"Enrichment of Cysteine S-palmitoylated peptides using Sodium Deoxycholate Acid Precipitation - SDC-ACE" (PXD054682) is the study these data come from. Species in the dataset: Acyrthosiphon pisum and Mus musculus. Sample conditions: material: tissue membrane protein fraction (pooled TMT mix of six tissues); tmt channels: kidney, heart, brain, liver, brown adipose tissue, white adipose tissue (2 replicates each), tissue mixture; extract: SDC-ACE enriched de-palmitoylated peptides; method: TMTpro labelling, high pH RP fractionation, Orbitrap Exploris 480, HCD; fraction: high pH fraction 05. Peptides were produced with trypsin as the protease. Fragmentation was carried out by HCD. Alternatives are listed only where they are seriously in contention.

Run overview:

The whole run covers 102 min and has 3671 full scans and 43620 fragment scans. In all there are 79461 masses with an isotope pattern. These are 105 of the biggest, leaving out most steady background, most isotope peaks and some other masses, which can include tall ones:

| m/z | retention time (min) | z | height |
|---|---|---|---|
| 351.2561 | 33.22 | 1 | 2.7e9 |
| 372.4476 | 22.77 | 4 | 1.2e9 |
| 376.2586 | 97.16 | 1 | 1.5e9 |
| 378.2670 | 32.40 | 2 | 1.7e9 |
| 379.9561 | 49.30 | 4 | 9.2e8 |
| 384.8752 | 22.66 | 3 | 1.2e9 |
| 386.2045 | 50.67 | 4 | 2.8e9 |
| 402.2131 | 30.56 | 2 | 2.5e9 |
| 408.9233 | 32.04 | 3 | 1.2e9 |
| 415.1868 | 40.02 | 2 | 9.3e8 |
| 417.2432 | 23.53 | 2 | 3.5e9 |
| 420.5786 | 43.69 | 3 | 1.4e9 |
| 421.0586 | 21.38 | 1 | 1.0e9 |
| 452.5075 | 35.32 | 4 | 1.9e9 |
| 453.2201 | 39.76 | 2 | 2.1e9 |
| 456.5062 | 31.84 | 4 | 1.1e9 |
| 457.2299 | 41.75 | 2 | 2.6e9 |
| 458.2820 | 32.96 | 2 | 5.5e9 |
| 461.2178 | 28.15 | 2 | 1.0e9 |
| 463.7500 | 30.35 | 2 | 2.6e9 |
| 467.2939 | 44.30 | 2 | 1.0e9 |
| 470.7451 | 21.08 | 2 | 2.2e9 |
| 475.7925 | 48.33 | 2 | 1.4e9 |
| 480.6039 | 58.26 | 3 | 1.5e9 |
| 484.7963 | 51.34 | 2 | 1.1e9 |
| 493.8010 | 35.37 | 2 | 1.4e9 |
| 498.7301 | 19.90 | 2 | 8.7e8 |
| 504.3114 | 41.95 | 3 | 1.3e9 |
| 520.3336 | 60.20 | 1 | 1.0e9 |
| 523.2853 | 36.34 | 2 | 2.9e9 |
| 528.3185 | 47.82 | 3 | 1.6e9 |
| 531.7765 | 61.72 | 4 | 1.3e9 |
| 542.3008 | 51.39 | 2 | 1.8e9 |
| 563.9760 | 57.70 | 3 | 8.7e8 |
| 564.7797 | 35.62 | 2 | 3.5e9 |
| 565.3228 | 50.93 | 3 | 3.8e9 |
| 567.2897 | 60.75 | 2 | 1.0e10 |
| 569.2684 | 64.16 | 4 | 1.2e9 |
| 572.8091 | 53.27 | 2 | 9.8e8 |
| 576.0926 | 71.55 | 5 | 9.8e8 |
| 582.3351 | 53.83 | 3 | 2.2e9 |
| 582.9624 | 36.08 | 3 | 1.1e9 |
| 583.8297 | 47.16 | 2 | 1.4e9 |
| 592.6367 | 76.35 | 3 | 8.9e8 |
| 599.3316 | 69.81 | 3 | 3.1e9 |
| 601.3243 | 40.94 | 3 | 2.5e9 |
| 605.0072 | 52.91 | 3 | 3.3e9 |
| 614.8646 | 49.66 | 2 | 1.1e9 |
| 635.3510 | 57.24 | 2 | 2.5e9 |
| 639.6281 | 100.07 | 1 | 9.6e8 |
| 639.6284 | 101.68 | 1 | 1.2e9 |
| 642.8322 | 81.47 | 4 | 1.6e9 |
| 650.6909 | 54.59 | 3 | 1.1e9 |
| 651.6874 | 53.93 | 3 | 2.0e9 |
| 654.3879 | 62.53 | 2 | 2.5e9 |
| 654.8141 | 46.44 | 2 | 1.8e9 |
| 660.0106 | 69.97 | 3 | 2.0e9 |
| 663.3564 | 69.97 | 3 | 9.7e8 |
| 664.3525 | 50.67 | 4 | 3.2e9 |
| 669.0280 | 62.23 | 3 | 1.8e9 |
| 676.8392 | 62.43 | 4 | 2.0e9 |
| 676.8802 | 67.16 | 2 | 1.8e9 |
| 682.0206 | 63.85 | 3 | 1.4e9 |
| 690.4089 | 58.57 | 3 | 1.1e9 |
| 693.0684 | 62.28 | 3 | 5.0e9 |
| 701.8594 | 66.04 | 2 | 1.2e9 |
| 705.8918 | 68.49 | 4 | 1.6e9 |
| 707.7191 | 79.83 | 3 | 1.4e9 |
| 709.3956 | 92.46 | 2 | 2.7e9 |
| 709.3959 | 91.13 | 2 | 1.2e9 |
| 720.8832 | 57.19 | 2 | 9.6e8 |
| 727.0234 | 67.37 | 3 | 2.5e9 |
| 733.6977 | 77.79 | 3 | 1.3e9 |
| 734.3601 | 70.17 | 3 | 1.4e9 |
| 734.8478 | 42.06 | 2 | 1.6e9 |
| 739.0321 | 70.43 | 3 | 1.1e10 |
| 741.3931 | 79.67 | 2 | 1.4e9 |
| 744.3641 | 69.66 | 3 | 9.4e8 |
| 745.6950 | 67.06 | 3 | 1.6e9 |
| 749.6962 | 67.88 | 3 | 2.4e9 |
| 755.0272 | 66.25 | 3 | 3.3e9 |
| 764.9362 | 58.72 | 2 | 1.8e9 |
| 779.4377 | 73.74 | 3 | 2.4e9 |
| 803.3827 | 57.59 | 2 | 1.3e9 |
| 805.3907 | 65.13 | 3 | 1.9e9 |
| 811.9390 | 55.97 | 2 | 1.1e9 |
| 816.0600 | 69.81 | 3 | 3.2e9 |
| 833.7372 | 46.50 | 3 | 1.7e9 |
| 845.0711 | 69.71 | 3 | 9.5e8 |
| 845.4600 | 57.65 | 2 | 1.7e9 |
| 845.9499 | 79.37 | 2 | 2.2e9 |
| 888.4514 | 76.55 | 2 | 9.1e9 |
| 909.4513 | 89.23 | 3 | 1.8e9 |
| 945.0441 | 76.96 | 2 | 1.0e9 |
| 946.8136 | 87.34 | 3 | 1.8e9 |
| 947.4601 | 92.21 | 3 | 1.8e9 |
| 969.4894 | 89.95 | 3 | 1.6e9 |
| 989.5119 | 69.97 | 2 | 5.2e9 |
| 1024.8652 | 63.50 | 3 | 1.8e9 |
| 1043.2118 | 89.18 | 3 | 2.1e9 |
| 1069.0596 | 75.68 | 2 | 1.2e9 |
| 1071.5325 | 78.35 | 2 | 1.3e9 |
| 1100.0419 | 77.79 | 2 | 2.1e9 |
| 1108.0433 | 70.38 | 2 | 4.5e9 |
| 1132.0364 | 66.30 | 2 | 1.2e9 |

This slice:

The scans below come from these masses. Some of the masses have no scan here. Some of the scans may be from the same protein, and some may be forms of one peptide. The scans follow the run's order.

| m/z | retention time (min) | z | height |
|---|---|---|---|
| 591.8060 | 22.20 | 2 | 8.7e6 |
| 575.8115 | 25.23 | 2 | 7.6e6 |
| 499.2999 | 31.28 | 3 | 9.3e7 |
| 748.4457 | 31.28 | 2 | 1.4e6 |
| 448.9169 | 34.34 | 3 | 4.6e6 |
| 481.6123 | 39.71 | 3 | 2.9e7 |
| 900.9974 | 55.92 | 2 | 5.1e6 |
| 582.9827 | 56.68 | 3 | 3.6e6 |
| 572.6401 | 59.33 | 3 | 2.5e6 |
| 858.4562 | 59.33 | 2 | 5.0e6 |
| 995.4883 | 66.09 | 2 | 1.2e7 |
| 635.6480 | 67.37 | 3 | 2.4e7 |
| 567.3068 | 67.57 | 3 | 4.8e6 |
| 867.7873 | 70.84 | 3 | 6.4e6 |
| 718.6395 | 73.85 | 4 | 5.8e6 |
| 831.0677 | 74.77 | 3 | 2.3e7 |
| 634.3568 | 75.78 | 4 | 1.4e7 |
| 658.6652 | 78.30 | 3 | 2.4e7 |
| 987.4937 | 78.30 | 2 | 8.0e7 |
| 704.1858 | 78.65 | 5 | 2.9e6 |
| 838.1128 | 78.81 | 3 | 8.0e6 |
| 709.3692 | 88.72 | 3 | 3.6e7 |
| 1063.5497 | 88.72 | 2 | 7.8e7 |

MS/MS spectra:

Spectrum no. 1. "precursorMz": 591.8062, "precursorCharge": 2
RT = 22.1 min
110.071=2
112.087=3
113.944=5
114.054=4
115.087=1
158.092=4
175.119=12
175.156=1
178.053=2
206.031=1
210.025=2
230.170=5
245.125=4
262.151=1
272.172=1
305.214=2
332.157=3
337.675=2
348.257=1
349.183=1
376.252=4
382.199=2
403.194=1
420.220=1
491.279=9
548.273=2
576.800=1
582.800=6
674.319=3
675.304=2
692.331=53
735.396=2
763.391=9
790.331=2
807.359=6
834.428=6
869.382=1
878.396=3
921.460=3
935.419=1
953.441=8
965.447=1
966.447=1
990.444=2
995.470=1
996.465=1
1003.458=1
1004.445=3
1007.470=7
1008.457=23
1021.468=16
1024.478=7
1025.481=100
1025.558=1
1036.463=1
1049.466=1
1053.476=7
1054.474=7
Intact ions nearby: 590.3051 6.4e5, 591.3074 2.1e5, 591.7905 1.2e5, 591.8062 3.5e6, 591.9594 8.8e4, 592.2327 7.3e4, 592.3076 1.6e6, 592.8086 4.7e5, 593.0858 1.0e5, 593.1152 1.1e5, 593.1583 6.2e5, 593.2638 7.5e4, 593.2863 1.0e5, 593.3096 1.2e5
Peak identities: y1 +R = 175.119, y2 +S = 262.151, y3 +S = 349.183, y4 +A = 420.220, y6 +GA = 548.273, y8 +GS = 692.331, y9 +D = 807.359, b1 +(tmtpro)-A = 376.252, b2 +D = 491.279, b6 = 763.391, b7 +A = 834.428, b8 +S = 921.460, y1-NH3 = 158.092, y2-NH3 = 245.125, y3-NH3 = 332.157, y4-NH3 = 403.194, y8-H2O = 674.319, y8-NH3 = 675.304, y9-NH3 = 790.331, a1 = 348.257, a6 = 735.396, prec-H2O^2+ = 582.800, imm R-NH3 = 112.087, cleaved tag = 305.214
Peptide candidates:
1. (tmtpro)-ADGSGAASSR (0.99)

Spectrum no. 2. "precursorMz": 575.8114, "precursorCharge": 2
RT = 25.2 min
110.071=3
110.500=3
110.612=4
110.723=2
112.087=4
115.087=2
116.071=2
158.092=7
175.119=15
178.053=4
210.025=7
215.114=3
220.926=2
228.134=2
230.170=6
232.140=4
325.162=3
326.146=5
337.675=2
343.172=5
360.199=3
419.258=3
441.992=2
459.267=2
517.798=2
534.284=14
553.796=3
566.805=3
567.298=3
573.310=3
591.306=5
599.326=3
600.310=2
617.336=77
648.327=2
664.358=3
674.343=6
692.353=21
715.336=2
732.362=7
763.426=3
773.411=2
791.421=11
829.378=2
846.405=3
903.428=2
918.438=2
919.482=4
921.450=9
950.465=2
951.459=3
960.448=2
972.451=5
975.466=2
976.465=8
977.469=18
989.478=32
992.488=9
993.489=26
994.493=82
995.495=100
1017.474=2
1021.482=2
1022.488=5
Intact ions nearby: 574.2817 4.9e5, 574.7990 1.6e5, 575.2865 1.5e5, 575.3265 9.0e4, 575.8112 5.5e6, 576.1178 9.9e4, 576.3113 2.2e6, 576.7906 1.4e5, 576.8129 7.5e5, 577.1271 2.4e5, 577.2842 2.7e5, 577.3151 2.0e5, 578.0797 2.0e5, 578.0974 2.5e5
Peak identities: y1 +R = 175.119, y2 +G = 232.140, y3 +Q = 360.199, y4 +V = 459.267, y6 +GT = 617.336, y7 +D = 732.362, b1 +(tmtpro)-N = 419.258, b2 +D = 534.284, b3 +G = 591.306, b4 +T = 692.353, b5 +V = 791.421, b6 +Q = 919.482, y1-NH3 = 158.092, y2-NH3 = 215.114, y3-NH3 = 343.172, y6-H2O = 599.326, y6-NH3 = 600.310, y7-NH3 = 715.336, b4-H2O = 674.343, b5-H2O = 773.411, a4 = 664.358, a5 = 763.426, prec-H2O^2+ = 566.805, prec-NH3^2+ = 567.298, imm R-NH3 = 112.087
Peptide candidates:
1. (tmtpro)-NDGTVQGR (0.99)

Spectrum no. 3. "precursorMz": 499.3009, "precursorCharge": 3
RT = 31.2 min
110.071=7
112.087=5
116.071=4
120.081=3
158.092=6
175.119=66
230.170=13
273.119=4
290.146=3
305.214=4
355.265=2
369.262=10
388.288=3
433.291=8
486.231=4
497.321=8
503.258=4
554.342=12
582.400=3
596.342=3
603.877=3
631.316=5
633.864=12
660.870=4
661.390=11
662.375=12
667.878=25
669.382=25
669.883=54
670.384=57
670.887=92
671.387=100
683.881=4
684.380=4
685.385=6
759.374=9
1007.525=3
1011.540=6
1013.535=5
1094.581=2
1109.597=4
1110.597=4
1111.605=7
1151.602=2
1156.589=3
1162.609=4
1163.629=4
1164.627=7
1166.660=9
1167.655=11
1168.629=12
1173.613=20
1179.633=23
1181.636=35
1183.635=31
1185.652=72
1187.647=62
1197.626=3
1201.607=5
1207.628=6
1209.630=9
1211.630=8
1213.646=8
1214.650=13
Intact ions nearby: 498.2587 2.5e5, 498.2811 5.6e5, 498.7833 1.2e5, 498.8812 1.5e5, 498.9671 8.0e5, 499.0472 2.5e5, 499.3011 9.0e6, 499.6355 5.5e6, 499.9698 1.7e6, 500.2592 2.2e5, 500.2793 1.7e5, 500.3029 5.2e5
Peak identities: y1 +R = 175.119, y2 +D = 290.146, y4 +NV = 503.258, y5 +Q = 631.316, y6 +Q = 759.374, b1^2+ +(tmtpro)-K(tmtpro) = 369.262, b2^2+ +Q = 433.291, b3^2+ +Q = 497.321, b4^2+ +N = 554.342, b5^2+ +V = 603.877, b6^2+ +D = 661.390, y1-NH3 = 158.092, y2-NH3 = 273.119, y4-NH3 = 486.231, imm R-NH3 = 112.087, cleaved tag = 305.214
Peptide candidates:
1. (tmtpro)-K(tmtpro)QQNVDR (0.99)

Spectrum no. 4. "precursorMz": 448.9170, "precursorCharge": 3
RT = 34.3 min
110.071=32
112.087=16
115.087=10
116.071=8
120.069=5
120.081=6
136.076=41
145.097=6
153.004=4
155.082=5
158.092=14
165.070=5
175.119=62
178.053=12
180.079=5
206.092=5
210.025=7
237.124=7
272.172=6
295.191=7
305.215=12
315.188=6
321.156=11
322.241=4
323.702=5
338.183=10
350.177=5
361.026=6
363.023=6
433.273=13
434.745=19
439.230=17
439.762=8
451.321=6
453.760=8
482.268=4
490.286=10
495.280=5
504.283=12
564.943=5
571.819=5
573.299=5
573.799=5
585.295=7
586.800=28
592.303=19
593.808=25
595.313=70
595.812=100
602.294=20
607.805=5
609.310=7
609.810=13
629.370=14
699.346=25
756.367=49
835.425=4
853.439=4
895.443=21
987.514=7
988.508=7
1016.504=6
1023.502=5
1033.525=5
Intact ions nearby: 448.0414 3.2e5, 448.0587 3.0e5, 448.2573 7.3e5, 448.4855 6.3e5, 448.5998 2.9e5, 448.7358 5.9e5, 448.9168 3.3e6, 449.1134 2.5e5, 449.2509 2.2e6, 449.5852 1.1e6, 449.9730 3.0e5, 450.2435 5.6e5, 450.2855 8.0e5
Peak identities: y1 +R = 175.119, y2 +Y = 338.183, y3 +T = 439.230, y4 +Y = 602.294, y5 +P = 699.346, y5^2+ = 350.177, y6 +G = 756.367, b1 +(tmtpro)-Q = 433.273, b2^2+ +R = 295.191, b3^2+ +G = 323.702, b5^2+ +PY = 453.760, b6^2+ +T = 504.283, y1-NH3 = 158.092, y2-NH3 = 321.156, y7-NH3 = 895.443, b3-NH3 = 629.370, b3-NH3^2+ = 315.188, b6-H2O^2+ = 495.280, imm R-NH3 = 112.087, imm Y = 136.076, cleaved tag = 305.215
Peptide candidates:
1. (tmtpro)-QRGPYTYR (0.99)

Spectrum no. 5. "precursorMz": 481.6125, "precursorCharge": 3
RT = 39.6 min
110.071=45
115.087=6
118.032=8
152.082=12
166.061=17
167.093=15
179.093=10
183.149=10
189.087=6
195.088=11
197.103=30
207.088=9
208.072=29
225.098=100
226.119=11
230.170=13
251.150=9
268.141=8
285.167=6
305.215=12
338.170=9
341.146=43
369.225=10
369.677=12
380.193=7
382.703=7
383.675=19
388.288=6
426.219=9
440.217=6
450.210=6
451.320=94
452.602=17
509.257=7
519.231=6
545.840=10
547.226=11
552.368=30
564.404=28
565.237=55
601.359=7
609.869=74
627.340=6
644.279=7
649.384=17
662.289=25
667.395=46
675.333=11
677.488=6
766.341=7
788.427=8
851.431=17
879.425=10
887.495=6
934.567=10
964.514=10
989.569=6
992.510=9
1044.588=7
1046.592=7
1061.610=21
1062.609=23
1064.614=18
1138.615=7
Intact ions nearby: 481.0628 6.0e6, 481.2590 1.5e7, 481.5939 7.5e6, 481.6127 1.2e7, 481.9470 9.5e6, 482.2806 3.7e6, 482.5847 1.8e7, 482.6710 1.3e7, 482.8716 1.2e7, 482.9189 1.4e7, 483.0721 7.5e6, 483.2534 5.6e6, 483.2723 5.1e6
Peak identities: y1 +K(tmtpro) = 451.320, y2 +L = 564.404, y3 +I = 677.488, b4 = 766.341, b5 +I = 879.425, b6 +L = 992.510, a5 = 851.431, a6 = 964.514, cleaved tag = 305.215
Peptide candidates:
1. (tmtpro)-GDEC(cam)ILK(tmtpro) (0.80)
2. something else (0.20)

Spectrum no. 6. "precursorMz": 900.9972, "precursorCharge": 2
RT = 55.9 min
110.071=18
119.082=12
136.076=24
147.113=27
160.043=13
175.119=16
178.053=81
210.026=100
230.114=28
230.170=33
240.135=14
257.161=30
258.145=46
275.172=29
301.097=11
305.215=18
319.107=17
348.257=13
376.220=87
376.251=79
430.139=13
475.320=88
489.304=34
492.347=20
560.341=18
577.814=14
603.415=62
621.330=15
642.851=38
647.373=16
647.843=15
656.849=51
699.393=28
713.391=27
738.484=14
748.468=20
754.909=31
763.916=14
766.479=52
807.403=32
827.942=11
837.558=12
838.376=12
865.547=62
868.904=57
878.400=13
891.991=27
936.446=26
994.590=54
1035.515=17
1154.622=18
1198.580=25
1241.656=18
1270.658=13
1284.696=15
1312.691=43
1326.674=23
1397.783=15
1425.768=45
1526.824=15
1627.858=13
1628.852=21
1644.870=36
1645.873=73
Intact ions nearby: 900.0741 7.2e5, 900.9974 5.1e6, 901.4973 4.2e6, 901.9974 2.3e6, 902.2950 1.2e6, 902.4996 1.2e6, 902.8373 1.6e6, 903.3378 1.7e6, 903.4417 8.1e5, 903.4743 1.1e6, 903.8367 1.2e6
Peak identities: none
Peptide candidates: no peptide assigned

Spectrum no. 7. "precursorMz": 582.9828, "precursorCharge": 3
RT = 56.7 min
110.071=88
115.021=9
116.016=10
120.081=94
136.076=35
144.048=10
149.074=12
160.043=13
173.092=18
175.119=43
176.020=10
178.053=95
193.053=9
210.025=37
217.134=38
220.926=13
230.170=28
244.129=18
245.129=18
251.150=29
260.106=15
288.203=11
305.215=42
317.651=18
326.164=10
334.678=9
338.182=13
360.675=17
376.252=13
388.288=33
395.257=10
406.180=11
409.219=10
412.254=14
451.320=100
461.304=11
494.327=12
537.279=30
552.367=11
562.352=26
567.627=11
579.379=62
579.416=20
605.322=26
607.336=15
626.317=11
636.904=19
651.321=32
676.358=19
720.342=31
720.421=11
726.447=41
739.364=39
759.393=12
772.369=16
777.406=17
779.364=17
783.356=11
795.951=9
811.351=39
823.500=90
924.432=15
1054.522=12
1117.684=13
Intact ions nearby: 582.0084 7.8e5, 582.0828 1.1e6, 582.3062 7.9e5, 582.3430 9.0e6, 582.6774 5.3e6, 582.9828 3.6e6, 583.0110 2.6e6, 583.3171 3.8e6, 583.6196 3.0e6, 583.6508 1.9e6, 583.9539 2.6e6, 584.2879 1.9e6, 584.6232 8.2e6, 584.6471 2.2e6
Peak identities: y1 +K(tmtpro) = 451.320, y2 +Q = 579.379, y3 +F = 726.447, y4 +P = 823.500, y4^2+ = 412.254, b2 +LH = 251.150, b3 +S = 338.182, b4 +A = 409.219, b5 +Q = 537.279, b6 +N = 651.321, b6^2+ = 326.164, b7 +C(cam) = 811.351, b7^2+ = 406.180, b8 +L = 924.432, y2-NH3 = 562.352, b6-NH3^2+ = 317.651, a7 = 783.356, int PF-CO = 217.134, int PF = 245.129, imm H = 110.071, imm F = 120.081, cleaved tag = 305.215
Peptide candidates:
1. LHSAQNC(cam)LPFQK(tmtpro) (0.99)

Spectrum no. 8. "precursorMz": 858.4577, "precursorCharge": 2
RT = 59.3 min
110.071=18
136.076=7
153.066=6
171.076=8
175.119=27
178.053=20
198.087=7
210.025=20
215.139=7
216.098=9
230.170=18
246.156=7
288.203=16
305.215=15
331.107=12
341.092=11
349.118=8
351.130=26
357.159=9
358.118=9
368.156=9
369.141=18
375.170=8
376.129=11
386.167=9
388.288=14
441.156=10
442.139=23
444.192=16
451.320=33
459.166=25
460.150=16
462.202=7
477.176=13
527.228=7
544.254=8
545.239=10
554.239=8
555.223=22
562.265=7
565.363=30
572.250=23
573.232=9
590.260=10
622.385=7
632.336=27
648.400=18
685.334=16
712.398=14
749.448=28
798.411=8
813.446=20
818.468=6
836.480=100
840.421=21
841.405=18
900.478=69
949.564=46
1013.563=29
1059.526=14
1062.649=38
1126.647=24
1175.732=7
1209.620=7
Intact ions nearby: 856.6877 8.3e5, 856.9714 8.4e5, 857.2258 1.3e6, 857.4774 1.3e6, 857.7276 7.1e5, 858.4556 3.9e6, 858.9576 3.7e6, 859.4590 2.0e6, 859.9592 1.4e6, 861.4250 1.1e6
Peak identities: y1 +K(tmtpro) = 451.320, y2 +N = 565.363, y3 +M(ox) = 712.398, y4 +T = 813.446, y5 +S = 900.478, y6 +I = 1013.563, y7 +L = 1126.647, b2 +QS = 216.098, b3 +C(cam) = 376.129, b4 +T = 477.176, b5 +I = 590.260, y3-CH4SO = 648.400, y4-CH4SO = 749.448, y5-CH4SO = 836.480, y6-CH4SO = 949.564, y7-CH4SO = 1062.649, y8-CH4SO = 1175.732, b2-H2O = 198.087, b3-H2O = 358.118, b4-H2O = 459.166, b4-NH3 = 460.150, b5-H2O = 572.250, b5-NH3 = 573.232, b6-H2O = 685.334, b7-H2O = 798.411, a5 = 562.265, int SC(cam)T-H2O = 331.107, int SC(cam)T = 349.118, int C(cam)TI-H2O = 357.159, int C(cam)TI = 375.170, int SC(cam)TI = 462.202, cleaved tag = 305.215
Peptide candidates:
1. QSC(cam)TILISTM(ox)NK(tmtpro) (0.99)

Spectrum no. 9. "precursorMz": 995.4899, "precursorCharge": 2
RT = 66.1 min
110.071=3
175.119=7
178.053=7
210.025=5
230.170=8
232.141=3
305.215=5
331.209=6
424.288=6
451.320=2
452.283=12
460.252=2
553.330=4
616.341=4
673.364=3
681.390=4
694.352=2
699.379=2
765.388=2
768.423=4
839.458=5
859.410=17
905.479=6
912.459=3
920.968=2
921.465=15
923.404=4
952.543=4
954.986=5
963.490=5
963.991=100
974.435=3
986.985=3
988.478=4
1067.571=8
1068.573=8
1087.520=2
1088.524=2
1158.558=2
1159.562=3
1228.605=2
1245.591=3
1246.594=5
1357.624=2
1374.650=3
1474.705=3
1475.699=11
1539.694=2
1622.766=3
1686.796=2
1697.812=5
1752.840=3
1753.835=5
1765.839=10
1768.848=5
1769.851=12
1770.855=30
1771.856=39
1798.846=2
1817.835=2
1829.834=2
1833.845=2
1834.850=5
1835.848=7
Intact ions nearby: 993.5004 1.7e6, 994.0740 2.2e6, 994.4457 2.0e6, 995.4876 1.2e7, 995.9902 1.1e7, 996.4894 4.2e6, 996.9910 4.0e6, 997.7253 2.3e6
Peak identities: y1 +R = 175.119, y2 +G = 232.141, y3 +V = 331.209, y4 +E = 460.252, y6 +GV = 616.341, y8 +C(cam)M(ox) = 923.404, b1 +(tmtpro)-F = 452.283, b2 +T = 553.330, b3 +Q = 681.390, b4 +S = 768.423, b5 +A = 839.458, b6 +L = 952.543, b7 +D = 1067.571, y7-CH4SO = 699.379, y8-CH4SO = 859.410, y9-CH4SO = 974.435, y10-CH4SO = 1087.520, y11-CH4SO = 1158.558, y12-CH4SO = 1245.591, y14-CH4SO = 1474.705, b14-NH3 = 1798.846, a1 = 424.288, prec-CH4SO^2+ = 963.490, prec-NH3^2+ = 986.985, cleaved tag = 305.215, b7 iso1 = 1068.573, y10-CH4SO iso1 = 1088.524
Peptide candidates:
1. (tmtpro)-FTQSALDC(cam)M(ox)GVEVGR (0.99)

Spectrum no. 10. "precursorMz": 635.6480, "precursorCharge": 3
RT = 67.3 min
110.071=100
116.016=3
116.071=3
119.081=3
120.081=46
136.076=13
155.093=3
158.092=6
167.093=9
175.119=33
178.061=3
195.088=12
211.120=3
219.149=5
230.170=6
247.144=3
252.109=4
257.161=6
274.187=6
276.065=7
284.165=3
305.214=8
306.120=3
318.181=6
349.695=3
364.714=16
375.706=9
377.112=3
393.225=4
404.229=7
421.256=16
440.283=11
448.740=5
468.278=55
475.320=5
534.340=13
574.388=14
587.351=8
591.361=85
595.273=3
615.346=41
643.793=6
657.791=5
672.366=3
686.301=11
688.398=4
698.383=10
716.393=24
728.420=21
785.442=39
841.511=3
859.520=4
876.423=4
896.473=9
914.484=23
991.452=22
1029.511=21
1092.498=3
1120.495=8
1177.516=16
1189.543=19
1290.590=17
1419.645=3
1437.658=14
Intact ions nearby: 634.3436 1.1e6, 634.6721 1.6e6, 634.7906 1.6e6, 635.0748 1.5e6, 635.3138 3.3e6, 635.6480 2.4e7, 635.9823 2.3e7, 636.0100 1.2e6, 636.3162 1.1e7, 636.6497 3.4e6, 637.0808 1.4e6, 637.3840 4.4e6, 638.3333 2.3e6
Peak identities: y1 +R = 175.119, y2 +V = 274.187, y3 +F = 421.256, y4 +I = 534.340, y5 +G = 591.361, y6 +H = 728.420, y6^2+ = 364.714, y7 +G = 785.442, y7^2+ = 393.225, y8 +E = 914.484, y9 +D = 1029.511, y10 +C(cam) = 1189.543, y10^2+ = 595.273, y11 +T = 1290.590, y12 +F = 1437.658, b1 +(tmtpro)-Y = 468.278, b2 +F = 615.346, b3 +T = 716.393, b4 +C(cam) = 876.423, b5 +D = 991.452, b6 +E = 1120.495, b7 +G = 1177.516, b8^2+ +H = 657.791, b9^2+ +G = 686.301, y1-NH3 = 158.092, y2-NH3 = 257.161, y3-NH3 = 404.229, y8-H2O = 896.473, y8-H2O^2+ = 448.740, y12-H2O = 1419.645, b3-H2O = 698.383, a1 = 440.283, a2 = 587.351, a3 = 688.398, a6 = 1092.498, int GH-CO = 167.093, int GH = 195.088, int FV-CO = 219.149, int FV = 247.144, int GHG = 252.109, int C(cam)D = 276.065, int GIF = 318.181, int TC(cam)D = 377.112, imm H = 110.071, imm F = 120.081, imm Y = 136.076, cleaved tag = 305.214
Peptide candidates:
1. (tmtpro)-YFTC(cam)DEGHGIFVR (0.99)

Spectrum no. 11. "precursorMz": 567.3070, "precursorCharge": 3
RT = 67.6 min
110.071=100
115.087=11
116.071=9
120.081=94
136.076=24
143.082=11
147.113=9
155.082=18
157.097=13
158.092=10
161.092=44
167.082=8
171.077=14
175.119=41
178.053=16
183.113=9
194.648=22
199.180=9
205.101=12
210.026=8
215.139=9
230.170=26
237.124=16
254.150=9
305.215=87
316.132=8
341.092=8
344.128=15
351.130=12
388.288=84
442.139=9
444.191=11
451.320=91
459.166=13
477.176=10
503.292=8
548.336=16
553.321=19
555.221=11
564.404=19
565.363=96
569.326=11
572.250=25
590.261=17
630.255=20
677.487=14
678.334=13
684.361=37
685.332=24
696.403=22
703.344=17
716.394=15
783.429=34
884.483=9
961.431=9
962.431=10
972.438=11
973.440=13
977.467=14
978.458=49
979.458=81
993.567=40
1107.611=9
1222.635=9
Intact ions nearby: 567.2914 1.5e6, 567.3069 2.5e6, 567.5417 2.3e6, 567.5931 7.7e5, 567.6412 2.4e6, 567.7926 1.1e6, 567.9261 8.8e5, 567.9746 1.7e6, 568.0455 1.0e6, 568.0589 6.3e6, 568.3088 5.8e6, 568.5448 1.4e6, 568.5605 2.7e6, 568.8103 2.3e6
Compared with scan 8, this peptide measures about 16.00 Da lighter. The peaks in common include scan 8's b4, b5, y1 and y2. Moved by the same mass: scan 8's y3 to 696.403, y5 to 884.483.
Peak identities: y1 +K(tmtpro) = 451.320, y2 +N = 565.363, y3 +M = 696.403, y5 +ST = 884.483, b4 = 477.176, b5 +I = 590.261, b6 +L = 703.344, y2-NH3 = 548.336, b4-H2O = 459.166, b5-H2O = 572.250, b6-H2O = 685.332, cleaved tag = 305.215
Peptide candidates:
1. QSC(cam)TILISTMNK(tmtpro) (0.99)

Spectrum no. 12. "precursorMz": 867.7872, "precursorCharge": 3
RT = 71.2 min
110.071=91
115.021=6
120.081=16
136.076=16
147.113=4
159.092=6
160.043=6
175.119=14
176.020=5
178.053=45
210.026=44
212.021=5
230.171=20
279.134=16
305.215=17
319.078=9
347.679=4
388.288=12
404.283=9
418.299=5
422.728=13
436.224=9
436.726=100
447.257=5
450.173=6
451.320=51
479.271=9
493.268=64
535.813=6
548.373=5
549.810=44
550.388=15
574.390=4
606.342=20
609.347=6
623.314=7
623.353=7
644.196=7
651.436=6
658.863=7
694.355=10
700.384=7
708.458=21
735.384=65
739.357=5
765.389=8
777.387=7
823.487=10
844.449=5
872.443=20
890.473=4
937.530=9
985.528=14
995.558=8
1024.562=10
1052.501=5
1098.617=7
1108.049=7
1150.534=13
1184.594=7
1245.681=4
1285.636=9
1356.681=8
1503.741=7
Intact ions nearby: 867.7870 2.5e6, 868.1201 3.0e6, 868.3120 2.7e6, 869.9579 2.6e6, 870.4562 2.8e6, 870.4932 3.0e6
Peak identities: y1 +K(tmtpro) = 451.320, y2 +V = 550.388, y3 +T = 651.436, y4 +G = 708.458, y5 +D = 823.487, y6 +N = 937.530, y7 +S = 1024.562, y8 +C(cam) = 1184.594, y9 +T = 1285.636, y10 +A = 1356.681, y11 +F = 1503.741, b1 +(tmtpro)-V = 404.283, b3 +SD = 606.342, b4 +E = 735.384, b5 +H = 872.443, b5^2+ = 436.726, b6 +L = 985.528, b6^2+ = 493.268, b7 +L = 1098.617, b7^2+ = 549.810, b8 +F = 1245.681, b9^2+ +A = 658.863, b10-H2O^2+ = 700.384, a5 = 844.449, imm H = 110.071, imm F = 120.081, cleaved tag = 305.215
Peptide candidates:
1. (tmtpro)-VSDEHLLFATC(cam)SNDGTVK(tmtpro) (0.99)

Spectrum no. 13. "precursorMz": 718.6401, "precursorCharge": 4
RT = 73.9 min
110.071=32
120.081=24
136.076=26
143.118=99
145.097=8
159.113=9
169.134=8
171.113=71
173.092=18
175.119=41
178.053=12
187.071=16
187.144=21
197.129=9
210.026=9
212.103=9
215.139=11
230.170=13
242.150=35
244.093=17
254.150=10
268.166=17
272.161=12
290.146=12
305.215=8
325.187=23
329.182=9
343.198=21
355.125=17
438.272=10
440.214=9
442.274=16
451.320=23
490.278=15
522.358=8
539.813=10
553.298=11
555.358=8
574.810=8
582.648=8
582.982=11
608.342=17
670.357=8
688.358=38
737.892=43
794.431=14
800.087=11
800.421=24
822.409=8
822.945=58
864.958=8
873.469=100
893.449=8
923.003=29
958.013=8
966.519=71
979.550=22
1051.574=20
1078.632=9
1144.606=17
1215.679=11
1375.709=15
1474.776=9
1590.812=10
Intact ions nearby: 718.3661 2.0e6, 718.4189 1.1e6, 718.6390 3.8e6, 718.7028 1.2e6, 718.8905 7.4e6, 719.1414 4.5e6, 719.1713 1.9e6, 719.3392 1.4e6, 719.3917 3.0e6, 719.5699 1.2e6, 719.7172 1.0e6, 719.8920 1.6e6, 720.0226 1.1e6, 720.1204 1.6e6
Peak identities: y1 +R = 175.119, y2 +D = 290.146, y6 = 979.550, y6^2+ = 490.278, y7^2+ +V = 539.813, y8 +H = 1215.679, y8^2+ = 608.342, y9 +C(cam) = 1375.709, y9^2+ = 688.358, y10 +V = 1474.776, y10^2+ = 737.892, y11^2+ +I = 794.431, y12^2+ +G = 822.945, y13^2+ +T = 873.469, y13^3+ = 582.648, y14^2+ +V = 923.003, y15^2+ +S = 966.519, y17^2+ +GL = 1051.574, y19^2+ +GE = 1144.606, b2 +AV = 171.113, b3 +A = 242.150, b4 +T = 343.198, y13-NH3^2+ = 864.958, y15-NH3^2+ = 958.013, b4-H2O = 325.187, b5-H2O = 438.272, a2 = 143.118, int AT-CO = 145.097, int AT = 173.092, int GE = 187.071, int TL-CO = 187.144, int TL-H2O = 197.129, int TL = 215.139, int GEG = 244.093, int VAT-H2O = 254.150, int VAT = 272.161, imm H = 110.071, cleaved tag = 305.215, y13^3+ iso1 = 582.982
Peptide candidates:
1. AVATLQGEGLSVTGIVC(cam)HVGK(tmtpro)AEDR (0.99)

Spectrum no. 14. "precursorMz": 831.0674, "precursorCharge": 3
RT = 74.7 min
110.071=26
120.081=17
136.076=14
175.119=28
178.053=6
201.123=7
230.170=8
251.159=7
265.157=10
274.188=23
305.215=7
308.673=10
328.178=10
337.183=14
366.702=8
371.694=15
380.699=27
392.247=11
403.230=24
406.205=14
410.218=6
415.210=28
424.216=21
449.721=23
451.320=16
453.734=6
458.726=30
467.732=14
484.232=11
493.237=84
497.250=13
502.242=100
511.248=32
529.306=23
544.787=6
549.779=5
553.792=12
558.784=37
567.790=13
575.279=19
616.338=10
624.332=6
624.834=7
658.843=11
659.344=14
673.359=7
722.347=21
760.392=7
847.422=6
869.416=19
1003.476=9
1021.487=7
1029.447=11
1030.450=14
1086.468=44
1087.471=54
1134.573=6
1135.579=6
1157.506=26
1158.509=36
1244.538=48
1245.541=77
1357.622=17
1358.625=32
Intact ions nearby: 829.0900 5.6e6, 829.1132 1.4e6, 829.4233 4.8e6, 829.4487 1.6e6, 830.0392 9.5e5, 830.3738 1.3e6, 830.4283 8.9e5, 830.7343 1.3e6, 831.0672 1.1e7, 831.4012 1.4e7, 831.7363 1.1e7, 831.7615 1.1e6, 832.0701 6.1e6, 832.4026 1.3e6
Peak identities: y1 +R = 175.119, y2 +V = 274.188, y3 +E = 403.230, y5 +GD = 575.279, y6 +F = 722.347, y7 +F = 869.416, y8 +C(cam) = 1029.447, y9 +G = 1086.468, y10 +A = 1157.506, y11 +S = 1244.538, y12 +L = 1357.622, b1 +(tmtpro)-S = 392.247, b2 +H = 529.306, b2^2+ = 265.157, b3 +S = 616.338, b3^2+ = 308.673, b4 +G = 673.359, b4^2+ = 337.183, b5 +S = 760.392, b5^2+ = 380.699, b6 +S = 847.422, b6^2+ = 424.216, b7^2+ +S = 467.732, b8 +S = 1021.487, b8^2+ = 511.248, b9 +L = 1134.573, b9^2+ = 567.790, b10^2+ +L = 624.332, b4-H2O^2+ = 328.178, b5-H2O^2+ = 371.694, b6-H2O^2+ = 415.210, b7-H2O^2+ = 458.726, b8-H2O = 1003.476, b8-H2O^2+ = 502.242, b9-H2O^2+ = 558.784, b11-H2O^2+ = 658.843, int SL = 201.123, imm H = 110.071, imm F = 120.081, cleaved tag = 305.215, b10^2+ iso1 = 624.834, b11-H2O^2+ iso1 = 659.344, y8 iso1 = 1030.450, y9 iso1 = 1087.471, b9 iso1 = 1135.579, y10 iso1 = 1158.509
Peptide candidates:
1. (tmtpro)-SHSGSSSSLLSAGC(cam)FFGDEVR (0.99)

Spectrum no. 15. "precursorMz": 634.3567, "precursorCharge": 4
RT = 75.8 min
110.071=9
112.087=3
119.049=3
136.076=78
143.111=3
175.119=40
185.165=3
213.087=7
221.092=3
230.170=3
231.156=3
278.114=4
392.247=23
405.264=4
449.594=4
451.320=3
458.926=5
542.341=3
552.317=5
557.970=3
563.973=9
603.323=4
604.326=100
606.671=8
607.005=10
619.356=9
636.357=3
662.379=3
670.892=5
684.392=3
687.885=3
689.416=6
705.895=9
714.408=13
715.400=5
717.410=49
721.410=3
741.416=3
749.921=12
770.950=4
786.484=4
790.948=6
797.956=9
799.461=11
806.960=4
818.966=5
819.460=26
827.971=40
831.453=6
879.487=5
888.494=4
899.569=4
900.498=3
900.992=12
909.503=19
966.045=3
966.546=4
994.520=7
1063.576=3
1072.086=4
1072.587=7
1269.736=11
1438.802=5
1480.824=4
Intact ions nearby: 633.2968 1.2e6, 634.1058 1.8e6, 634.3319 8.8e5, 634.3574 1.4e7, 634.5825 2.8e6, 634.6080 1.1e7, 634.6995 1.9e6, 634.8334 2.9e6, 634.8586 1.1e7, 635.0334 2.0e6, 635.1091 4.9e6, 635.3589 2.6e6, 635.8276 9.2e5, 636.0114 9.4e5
Peak identities: y1 +R = 175.119, y8^2+ = 542.341, y11^2+ +GAE = 670.892, y12^2+ +S = 714.408, y13^2+ +L = 770.950, y14^2+ +G = 799.461, y15^2+ +G = 827.971, y15^3+ = 552.317, y16^2+ +Y = 909.503, y16^3+ = 606.671, y17^2+ +I = 966.045, y19^2+ +PD = 1072.086, b1 +(tmtpro)-S = 392.247, b3 +PD = 604.326, b4 +I = 717.410, b7 +YGG = 994.520, y11-NH3^2+ = 662.379, y12-NH3^2+ = 705.895, y14-NH3^2+ = 790.948, y15-H2O^2+ = 818.966, y15-NH3^2+ = 819.460, y16-H2O^2+ = 900.498, y16-NH3^2+ = 900.992, y19-NH3^2+ = 1063.576, a4 = 689.416, int PD = 213.087, int YG = 221.092, int YGG = 278.114, imm R-NH3 = 112.087, imm Y = 136.076, y16^3+ iso1 = 607.005, y17^2+ iso1 = 966.546, y19^2+ iso1 = 1072.587
Peptide candidates:
1. (tmtpro)-SPDIYGGLSGAERELILQRR (0.99)

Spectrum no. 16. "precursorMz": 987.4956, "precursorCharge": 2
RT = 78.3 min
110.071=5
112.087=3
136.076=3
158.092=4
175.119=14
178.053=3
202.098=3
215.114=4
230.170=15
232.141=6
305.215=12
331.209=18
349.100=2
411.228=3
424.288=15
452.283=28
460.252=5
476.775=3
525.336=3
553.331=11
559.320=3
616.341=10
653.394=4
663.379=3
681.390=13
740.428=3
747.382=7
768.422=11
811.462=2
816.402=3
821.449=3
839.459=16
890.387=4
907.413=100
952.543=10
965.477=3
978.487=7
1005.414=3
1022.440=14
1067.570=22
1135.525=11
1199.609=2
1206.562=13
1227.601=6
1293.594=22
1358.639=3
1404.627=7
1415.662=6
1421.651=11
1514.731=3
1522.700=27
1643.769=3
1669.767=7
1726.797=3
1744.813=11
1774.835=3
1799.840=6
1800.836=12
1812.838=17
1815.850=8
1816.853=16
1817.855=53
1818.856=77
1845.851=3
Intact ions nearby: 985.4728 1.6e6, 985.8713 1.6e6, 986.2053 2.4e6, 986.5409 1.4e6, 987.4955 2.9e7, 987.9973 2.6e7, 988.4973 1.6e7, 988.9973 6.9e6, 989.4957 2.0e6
Compared with scan 9, this peptide measures about 15.99 Da lighter. The peaks in common include that scan's b5, b6, b7, y1, y2, y3, y4 and y6. Moved by the same mass: that scan's y8 to 907.413.
Peak identities: y1 +R = 175.119, y2 +G = 232.141, y3 +V = 331.209, y4 +E = 460.252, y5 +V = 559.320, y6 +G = 616.341, y7 +M = 747.382, y8 +C(cam) = 907.413, y9 +D = 1022.440, y10 +L = 1135.525, y11 +A = 1206.562, y12 +S = 1293.594, y13 +Q = 1421.651, y14 +T = 1522.700, b1 +(tmtpro)-F = 452.283, b2 +T = 553.331, b3 +Q = 681.390, b4 +S = 768.422, b5 +A = 839.459, b6 +L = 952.543, b7 +D = 1067.570, b8 +C(cam) = 1227.601, b9 +M = 1358.639, b10 +G = 1415.662, b11 +V = 1514.731, b12 +E = 1643.769, y1-NH3 = 158.092, y2-NH3 = 215.114, y8-NH3 = 890.387, y9-NH3 = 1005.414, y13-NH3 = 1404.627, b3-H2O = 663.379, b5-H2O = 821.449, a1 = 424.288, a2 = 525.336, a3 = 653.394, a4 = 740.428, a5 = 811.462, a8 = 1199.609, prec-H2O^2+ = 978.487, int C(cam)MG = 349.100, imm R-NH3 = 112.087, cleaved tag = 305.215
Peptide candidates:
1. (tmtpro)-FTQSALDC(cam)MGVEVGR (0.99)

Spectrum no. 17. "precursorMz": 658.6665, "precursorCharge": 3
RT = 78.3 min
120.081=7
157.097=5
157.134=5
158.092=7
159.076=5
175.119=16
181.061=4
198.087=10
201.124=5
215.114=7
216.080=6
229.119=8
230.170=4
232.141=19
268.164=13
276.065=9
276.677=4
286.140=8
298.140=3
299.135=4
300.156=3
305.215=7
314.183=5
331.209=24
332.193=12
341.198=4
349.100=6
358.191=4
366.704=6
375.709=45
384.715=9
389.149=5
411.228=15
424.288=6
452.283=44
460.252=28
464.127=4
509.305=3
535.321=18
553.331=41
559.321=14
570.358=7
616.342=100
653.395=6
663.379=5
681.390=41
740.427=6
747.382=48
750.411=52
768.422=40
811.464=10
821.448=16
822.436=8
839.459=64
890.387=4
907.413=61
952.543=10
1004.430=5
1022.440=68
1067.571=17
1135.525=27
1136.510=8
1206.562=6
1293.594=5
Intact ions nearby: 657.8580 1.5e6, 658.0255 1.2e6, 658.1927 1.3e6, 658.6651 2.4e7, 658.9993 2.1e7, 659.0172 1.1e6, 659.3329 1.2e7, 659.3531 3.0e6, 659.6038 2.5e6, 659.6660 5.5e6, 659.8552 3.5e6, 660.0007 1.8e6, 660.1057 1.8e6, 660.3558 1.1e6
Same neutral mass as scan 16, in a different charge state and at about the same time. Recurring here: that scan's y5, y6, y7, y8, y9, y10, y11 and y12.
Peak identities: y1 +R = 175.119, y2 +G = 232.141, y3 +V = 331.209, y4 +E = 460.252, y5 +V = 559.321, y6 +G = 616.342, y7 +M = 747.382, y8 +C(cam) = 907.413, y9 +D = 1022.440, y10 +L = 1135.525, y11 +A = 1206.562, y12 +S = 1293.594, b1 +(tmtpro)-F = 452.283, b2 +T = 553.331, b3 +Q = 681.390, b4 +S = 768.422, b5 +A = 839.459, b6 +L = 952.543, b7 +D = 1067.571, y1-NH3 = 158.092, y2-NH3 = 215.114, y3-NH3 = 314.183, y8-NH3 = 890.387, y9-H2O = 1004.430, b2-H2O = 535.321, b3-H2O = 663.379, b4-H2O = 750.411, b5-H2O = 821.448, b5-NH3 = 822.436, a1 = 424.288, a3 = 653.395, a4 = 740.427, a5 = 811.464, int GV = 157.097, int SA = 159.076, int LD-CO = 201.124, int LD = 229.119, int DC(cam) = 276.065, int GVE = 286.140, int ALD = 300.156, int C(cam)MG = 349.100, int LDC(cam) = 389.149, int DC(cam)MG = 464.127, imm F = 120.081, cleaved tag = 305.215
Peptide candidates:
1. (tmtpro)-FTQSALDC(cam)MGVEVGR (0.99)

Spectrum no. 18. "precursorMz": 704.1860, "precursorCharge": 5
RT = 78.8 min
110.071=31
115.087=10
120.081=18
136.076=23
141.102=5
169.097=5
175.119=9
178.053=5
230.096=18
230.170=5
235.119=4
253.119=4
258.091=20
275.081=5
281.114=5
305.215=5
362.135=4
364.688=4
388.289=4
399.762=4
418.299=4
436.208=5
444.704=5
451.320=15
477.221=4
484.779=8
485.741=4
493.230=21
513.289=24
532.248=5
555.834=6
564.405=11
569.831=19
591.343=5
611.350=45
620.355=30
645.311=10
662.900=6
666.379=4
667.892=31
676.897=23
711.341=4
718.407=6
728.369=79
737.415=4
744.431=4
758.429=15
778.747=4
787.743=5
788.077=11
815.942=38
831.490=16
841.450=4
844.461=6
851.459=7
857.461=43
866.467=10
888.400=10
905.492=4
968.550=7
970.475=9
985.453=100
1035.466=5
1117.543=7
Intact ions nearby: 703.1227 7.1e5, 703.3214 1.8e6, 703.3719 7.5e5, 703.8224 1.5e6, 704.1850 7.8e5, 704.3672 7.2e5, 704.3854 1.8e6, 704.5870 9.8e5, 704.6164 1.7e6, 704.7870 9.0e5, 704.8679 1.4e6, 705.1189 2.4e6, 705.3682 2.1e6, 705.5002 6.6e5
Peak identities: y1 +K(tmtpro) = 451.320, y2 +L = 564.405, y4^2+ +PH = 399.762, b1 +(tmtpro)-I = 418.299, b5 = 905.492, b18^3+ = 787.743, b12-NH3^2+ = 844.461, imm H = 110.071, imm F = 120.081, cleaved tag = 305.215, b18^3+ iso1 = 788.077
Peptide candidates:
1. (tmtpro)-IQEETHHLVEAIREEGGQPFNPHLK(tmtpro) (0.90)
Likely co-fragmented peptide: (tmtpro)-VEANLHGLTLYDTVPC(cam)PVNNER (4+, m/z 704.62): y1 = 175.119, y4 = 532.248, b4 = 718.407, y6 = 728.369, b5 = 831.490, y7 = 888.400, b6 = 968.550, y8 = 985.453

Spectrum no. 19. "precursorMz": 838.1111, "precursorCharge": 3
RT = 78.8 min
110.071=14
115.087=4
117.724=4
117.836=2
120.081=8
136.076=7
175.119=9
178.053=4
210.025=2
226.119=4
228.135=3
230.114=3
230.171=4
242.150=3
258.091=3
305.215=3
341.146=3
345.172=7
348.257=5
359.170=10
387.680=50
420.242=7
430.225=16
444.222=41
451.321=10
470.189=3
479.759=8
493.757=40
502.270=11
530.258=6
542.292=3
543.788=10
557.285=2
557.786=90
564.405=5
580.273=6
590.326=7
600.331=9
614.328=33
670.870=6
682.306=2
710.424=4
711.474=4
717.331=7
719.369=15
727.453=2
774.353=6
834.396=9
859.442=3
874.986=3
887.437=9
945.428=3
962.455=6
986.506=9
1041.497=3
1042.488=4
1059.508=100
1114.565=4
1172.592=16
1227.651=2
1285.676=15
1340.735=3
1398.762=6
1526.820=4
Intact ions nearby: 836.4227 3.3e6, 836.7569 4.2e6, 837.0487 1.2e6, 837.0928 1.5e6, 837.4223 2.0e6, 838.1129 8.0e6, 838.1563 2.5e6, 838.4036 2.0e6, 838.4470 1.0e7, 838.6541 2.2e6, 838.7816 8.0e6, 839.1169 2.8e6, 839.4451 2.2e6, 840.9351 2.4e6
Peak identities: y1 +R = 175.119, y6 = 590.326, y7 +E = 719.369, y8 +D = 834.396, y9 +Q = 962.455, y10 +P = 1059.508, y10^2+ = 530.258, y11 +I = 1172.592, y12 +L = 1285.676, y13 +I = 1398.762, y14 +Q = 1526.820, b1 +(tmtpro)-D = 420.242, b2 +C(cam) = 580.273, b3 +H = 717.331, b3^2+ = 359.170, b4 +G = 774.353, b4^2+ = 387.680, b5 +L = 887.437, b5^2+ = 444.222, b6 +V = 986.506, b6^2+ = 493.757, b7 +Q = 1114.565, b7^2+ = 557.786, b8 +I = 1227.651, b8^2+ = 614.328, b9 +L = 1340.735, b9^2+ = 670.870, y9-NH3 = 945.428, y10-H2O = 1041.497, y10-NH3 = 1042.488, a5 = 859.442, int PQ = 226.119, int VQ = 228.135, int SAA = 230.114, int QI = 242.150, int PQD = 341.146, int PQDE = 470.189, imm H = 110.071, cleaved tag = 305.215
Peptide candidates:
1. (tmtpro)-DC(cam)HGLVQILIPQDESAASVR (0.99)

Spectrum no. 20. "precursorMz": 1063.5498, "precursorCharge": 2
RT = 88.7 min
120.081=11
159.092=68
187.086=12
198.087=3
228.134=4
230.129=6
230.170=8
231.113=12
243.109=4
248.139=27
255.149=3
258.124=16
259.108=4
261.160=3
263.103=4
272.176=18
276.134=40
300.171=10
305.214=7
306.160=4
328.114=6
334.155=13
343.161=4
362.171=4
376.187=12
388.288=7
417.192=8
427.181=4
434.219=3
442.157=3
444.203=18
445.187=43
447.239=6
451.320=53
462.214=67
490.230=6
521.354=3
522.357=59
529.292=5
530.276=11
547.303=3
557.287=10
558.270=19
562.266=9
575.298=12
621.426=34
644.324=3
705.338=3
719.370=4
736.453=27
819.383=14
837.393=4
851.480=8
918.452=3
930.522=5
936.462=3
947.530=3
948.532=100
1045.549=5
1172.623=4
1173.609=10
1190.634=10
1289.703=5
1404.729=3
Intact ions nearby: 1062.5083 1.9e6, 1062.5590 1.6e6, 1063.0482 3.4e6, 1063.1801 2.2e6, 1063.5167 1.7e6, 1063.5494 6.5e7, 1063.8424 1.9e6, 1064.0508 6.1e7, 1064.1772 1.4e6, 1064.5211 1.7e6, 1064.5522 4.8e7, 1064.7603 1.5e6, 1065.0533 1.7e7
Peak identities: y1 +K(tmtpro) = 451.320, y2 +A = 522.357, y3 +V = 621.426, y4 +D = 736.453, y5 +D = 851.480, y6 +P = 948.532, y8 +QN = 1190.634, y9 +V = 1289.703, y10 +D = 1404.729, b2 +QF = 276.134, b3 +W = 462.214, b4 +I = 575.298, b6 +FD = 837.393, b7 +V = 936.462, y6-H2O = 930.522, y7-NH3 = 1045.549, y8-H2O = 1172.623, y8-NH3 = 1173.609, b2-H2O = 258.124, b2-NH3 = 259.108, b3-H2O = 444.203, b3-NH3 = 445.187, b4-H2O = 557.287, b4-NH3 = 558.270, b5-NH3 = 705.338, b6-H2O = 819.383, b7-H2O = 918.452, a2 = 248.139, a3 = 434.219, a4 = 547.303, int VQ = 228.134, int QN = 243.109, int IF = 261.160, int FD = 263.103, int WI-CO = 272.176, int WI = 300.171, int FW-CO = 306.160, int PDD = 328.114, int FW = 334.155, int DVQ = 343.161, int FDV = 362.171, int IFD = 376.187, int PDDV = 427.181, int NPDD = 442.157, int FWI = 447.239, int FDVQ = 490.230, int WIFD = 562.266, imm F = 120.081, imm W = 159.092, cleaved tag = 305.214
Peptide candidates:
1. QFWIFDVQNPDDVAK(tmtpro) (0.99)

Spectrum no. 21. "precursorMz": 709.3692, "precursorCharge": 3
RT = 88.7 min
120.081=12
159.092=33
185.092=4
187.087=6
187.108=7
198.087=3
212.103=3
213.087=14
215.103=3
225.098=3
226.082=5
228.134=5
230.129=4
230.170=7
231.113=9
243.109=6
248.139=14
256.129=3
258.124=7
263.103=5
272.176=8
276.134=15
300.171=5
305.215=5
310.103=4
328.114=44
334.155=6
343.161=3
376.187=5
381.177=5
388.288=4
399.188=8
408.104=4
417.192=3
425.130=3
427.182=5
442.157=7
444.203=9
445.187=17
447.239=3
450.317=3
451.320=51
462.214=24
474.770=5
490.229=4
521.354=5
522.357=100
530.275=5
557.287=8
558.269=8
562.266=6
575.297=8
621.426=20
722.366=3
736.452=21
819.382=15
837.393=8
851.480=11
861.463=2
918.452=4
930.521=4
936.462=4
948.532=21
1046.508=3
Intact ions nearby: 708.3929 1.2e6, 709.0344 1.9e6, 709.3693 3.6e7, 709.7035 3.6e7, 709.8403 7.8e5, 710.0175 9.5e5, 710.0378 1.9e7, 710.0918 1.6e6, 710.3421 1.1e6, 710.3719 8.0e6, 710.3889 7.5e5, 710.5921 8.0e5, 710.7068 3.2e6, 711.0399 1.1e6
The same neutral mass as scan 20, in a different charge state and at about the same time. Shared peaks include scan 20's b6, b7, y1, y2, y3, y4, y5 and y6.
Peak identities: y1 +K(tmtpro) = 451.320, y2 +A = 522.357, y3 +V = 621.426, y4 +D = 736.452, y5 +D = 851.480, y6 +P = 948.532, y6^2+ = 474.770, b2 +QF = 276.134, b3 +W = 462.214, b4 +I = 575.297, b5 +F = 722.366, b6 +D = 837.393, b7 +V = 936.462, y6-H2O = 930.521, b2-H2O = 258.124, b3-H2O = 444.203, b3-NH3 = 445.187, b4-H2O = 557.287, b4-NH3 = 558.269, b6-H2O = 819.382, b7-H2O = 918.452, b8-H2O = 1046.508, a2 = 248.139, int PD-CO = 185.092, int DV-CO = 187.108, int NP = 212.103, int PD = 213.087, int DV = 215.103, int VQ = 228.134, int QN = 243.109, int FD = 263.103, int WI-CO = 272.176, int WI = 300.171, int PDD = 328.114, int FW = 334.155, int DVQ = 343.161, int IFD = 376.187, int PDDV = 427.182, int NPDD = 442.157, int FWI = 447.239, int FDVQ = 490.229, int WIFD = 562.266, imm F = 120.081, imm W = 159.092, cleaved tag = 305.215
Peptide candidates:
1. QFWIFDVQNPDDVAK(tmtpro) (0.99)

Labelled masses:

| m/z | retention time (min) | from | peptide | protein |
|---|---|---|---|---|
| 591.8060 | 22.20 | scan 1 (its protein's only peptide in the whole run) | (tmtpro)-ADGSGAASSR | Tfr2 (rests on one peptide) |
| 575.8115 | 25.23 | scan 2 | (tmtpro)-NDGTVQGR | Dctn1 |
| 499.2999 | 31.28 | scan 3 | (tmtpro)-K(tmtpro)QQNVDR | Dhrs4 |
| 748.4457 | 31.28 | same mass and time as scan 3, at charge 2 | (tmtpro)-K(tmtpro)QQNVDR | Dhrs4 |
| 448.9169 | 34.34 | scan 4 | (tmtpro)-QRGPYTYR | Cd36 |
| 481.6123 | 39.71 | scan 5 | (tmtpro)-GDEC(cam)ILK(tmtpro) (uncertain) | Dsp, if the peptide is right |
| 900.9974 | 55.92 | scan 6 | unknown | - |
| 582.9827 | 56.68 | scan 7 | LHSAQNC(cam)LPFQK(tmtpro) | Pik3r4 |
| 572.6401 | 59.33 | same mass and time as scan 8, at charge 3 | QSC(cam)TILISTM(ox)NK(tmtpro) | Dctn1 |
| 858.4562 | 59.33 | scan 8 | QSC(cam)TILISTM(ox)NK(tmtpro) | Dctn1 |
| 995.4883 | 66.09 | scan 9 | (tmtpro)-FTQSALDC(cam)M(ox)GVEVGR | Dctn1 |
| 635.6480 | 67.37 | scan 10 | (tmtpro)-YFTC(cam)DEGHGIFVR | Dctn1 |
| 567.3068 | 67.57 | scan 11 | QSC(cam)TILISTMNK(tmtpro) | Dctn1 |
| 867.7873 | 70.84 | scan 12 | (tmtpro)-VSDEHLLFATC(cam)SNDGTVK(tmtpro) | Pik3r4 |
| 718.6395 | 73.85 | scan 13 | AVATLQGEGLSVTGIVC(cam)HVGK(tmtpro)AEDR | Dhrs4 |
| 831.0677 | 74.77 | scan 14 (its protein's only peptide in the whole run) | (tmtpro)-SHSGSSSSLLSAGC(cam)FFGDEVR | Tecpr1 (rests on one peptide) |
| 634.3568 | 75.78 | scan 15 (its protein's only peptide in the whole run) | (tmtpro)-SPDIYGGLSGAERELILQRR | Klhdc7a (rests on one peptide) |
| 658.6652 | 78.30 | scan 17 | (tmtpro)-FTQSALDC(cam)MGVEVGR | Dctn1 |
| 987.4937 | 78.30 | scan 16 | (tmtpro)-FTQSALDC(cam)MGVEVGR | Dctn1 |
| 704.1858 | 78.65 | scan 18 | (tmtpro)-IQEETHHLVEAIREEGGQPFNPHLK(tmtpro) | Cyp2j5 |
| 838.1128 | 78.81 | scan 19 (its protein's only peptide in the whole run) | (tmtpro)-DC(cam)HGLVQILIPQDESAASVR | Dars2 (rests on one peptide) |
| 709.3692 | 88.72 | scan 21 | QFWIFDVQNPDDVAK(tmtpro) | Cd36 |
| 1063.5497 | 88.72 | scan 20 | QFWIFDVQNPDDVAK(tmtpro) | Cd36 |

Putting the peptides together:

- Scans 2, 8, 9, 10, 11, 16 and 17: 4 peptides of Dynactin subunit 1 (Dctn1, O08788). These scans cover residues 69-76, 78-90, 752-766 and 891-902 of its 1281 residues.
- Scans 3 and 13: 2 peptides of Dehydrogenase/reductase SDR family member 4 (Dhrs4, Q99LB2). These scans cover residues 66-97 of its 279 residues.
- Scans 4, 20 and 21: 2 peptides of Platelet glycoprotein 4 (Cd36, Q08857). These scans cover residues 64-78 and 87-94 of its 472 residues.
- Scans 7 and 12: 2 peptides of Phosphoinositide 3-kinase regulatory subunit 4 (Pik3r4, Q8VD65). These scans cover residues 78-89 and 1001-1018 of its 1358 residues.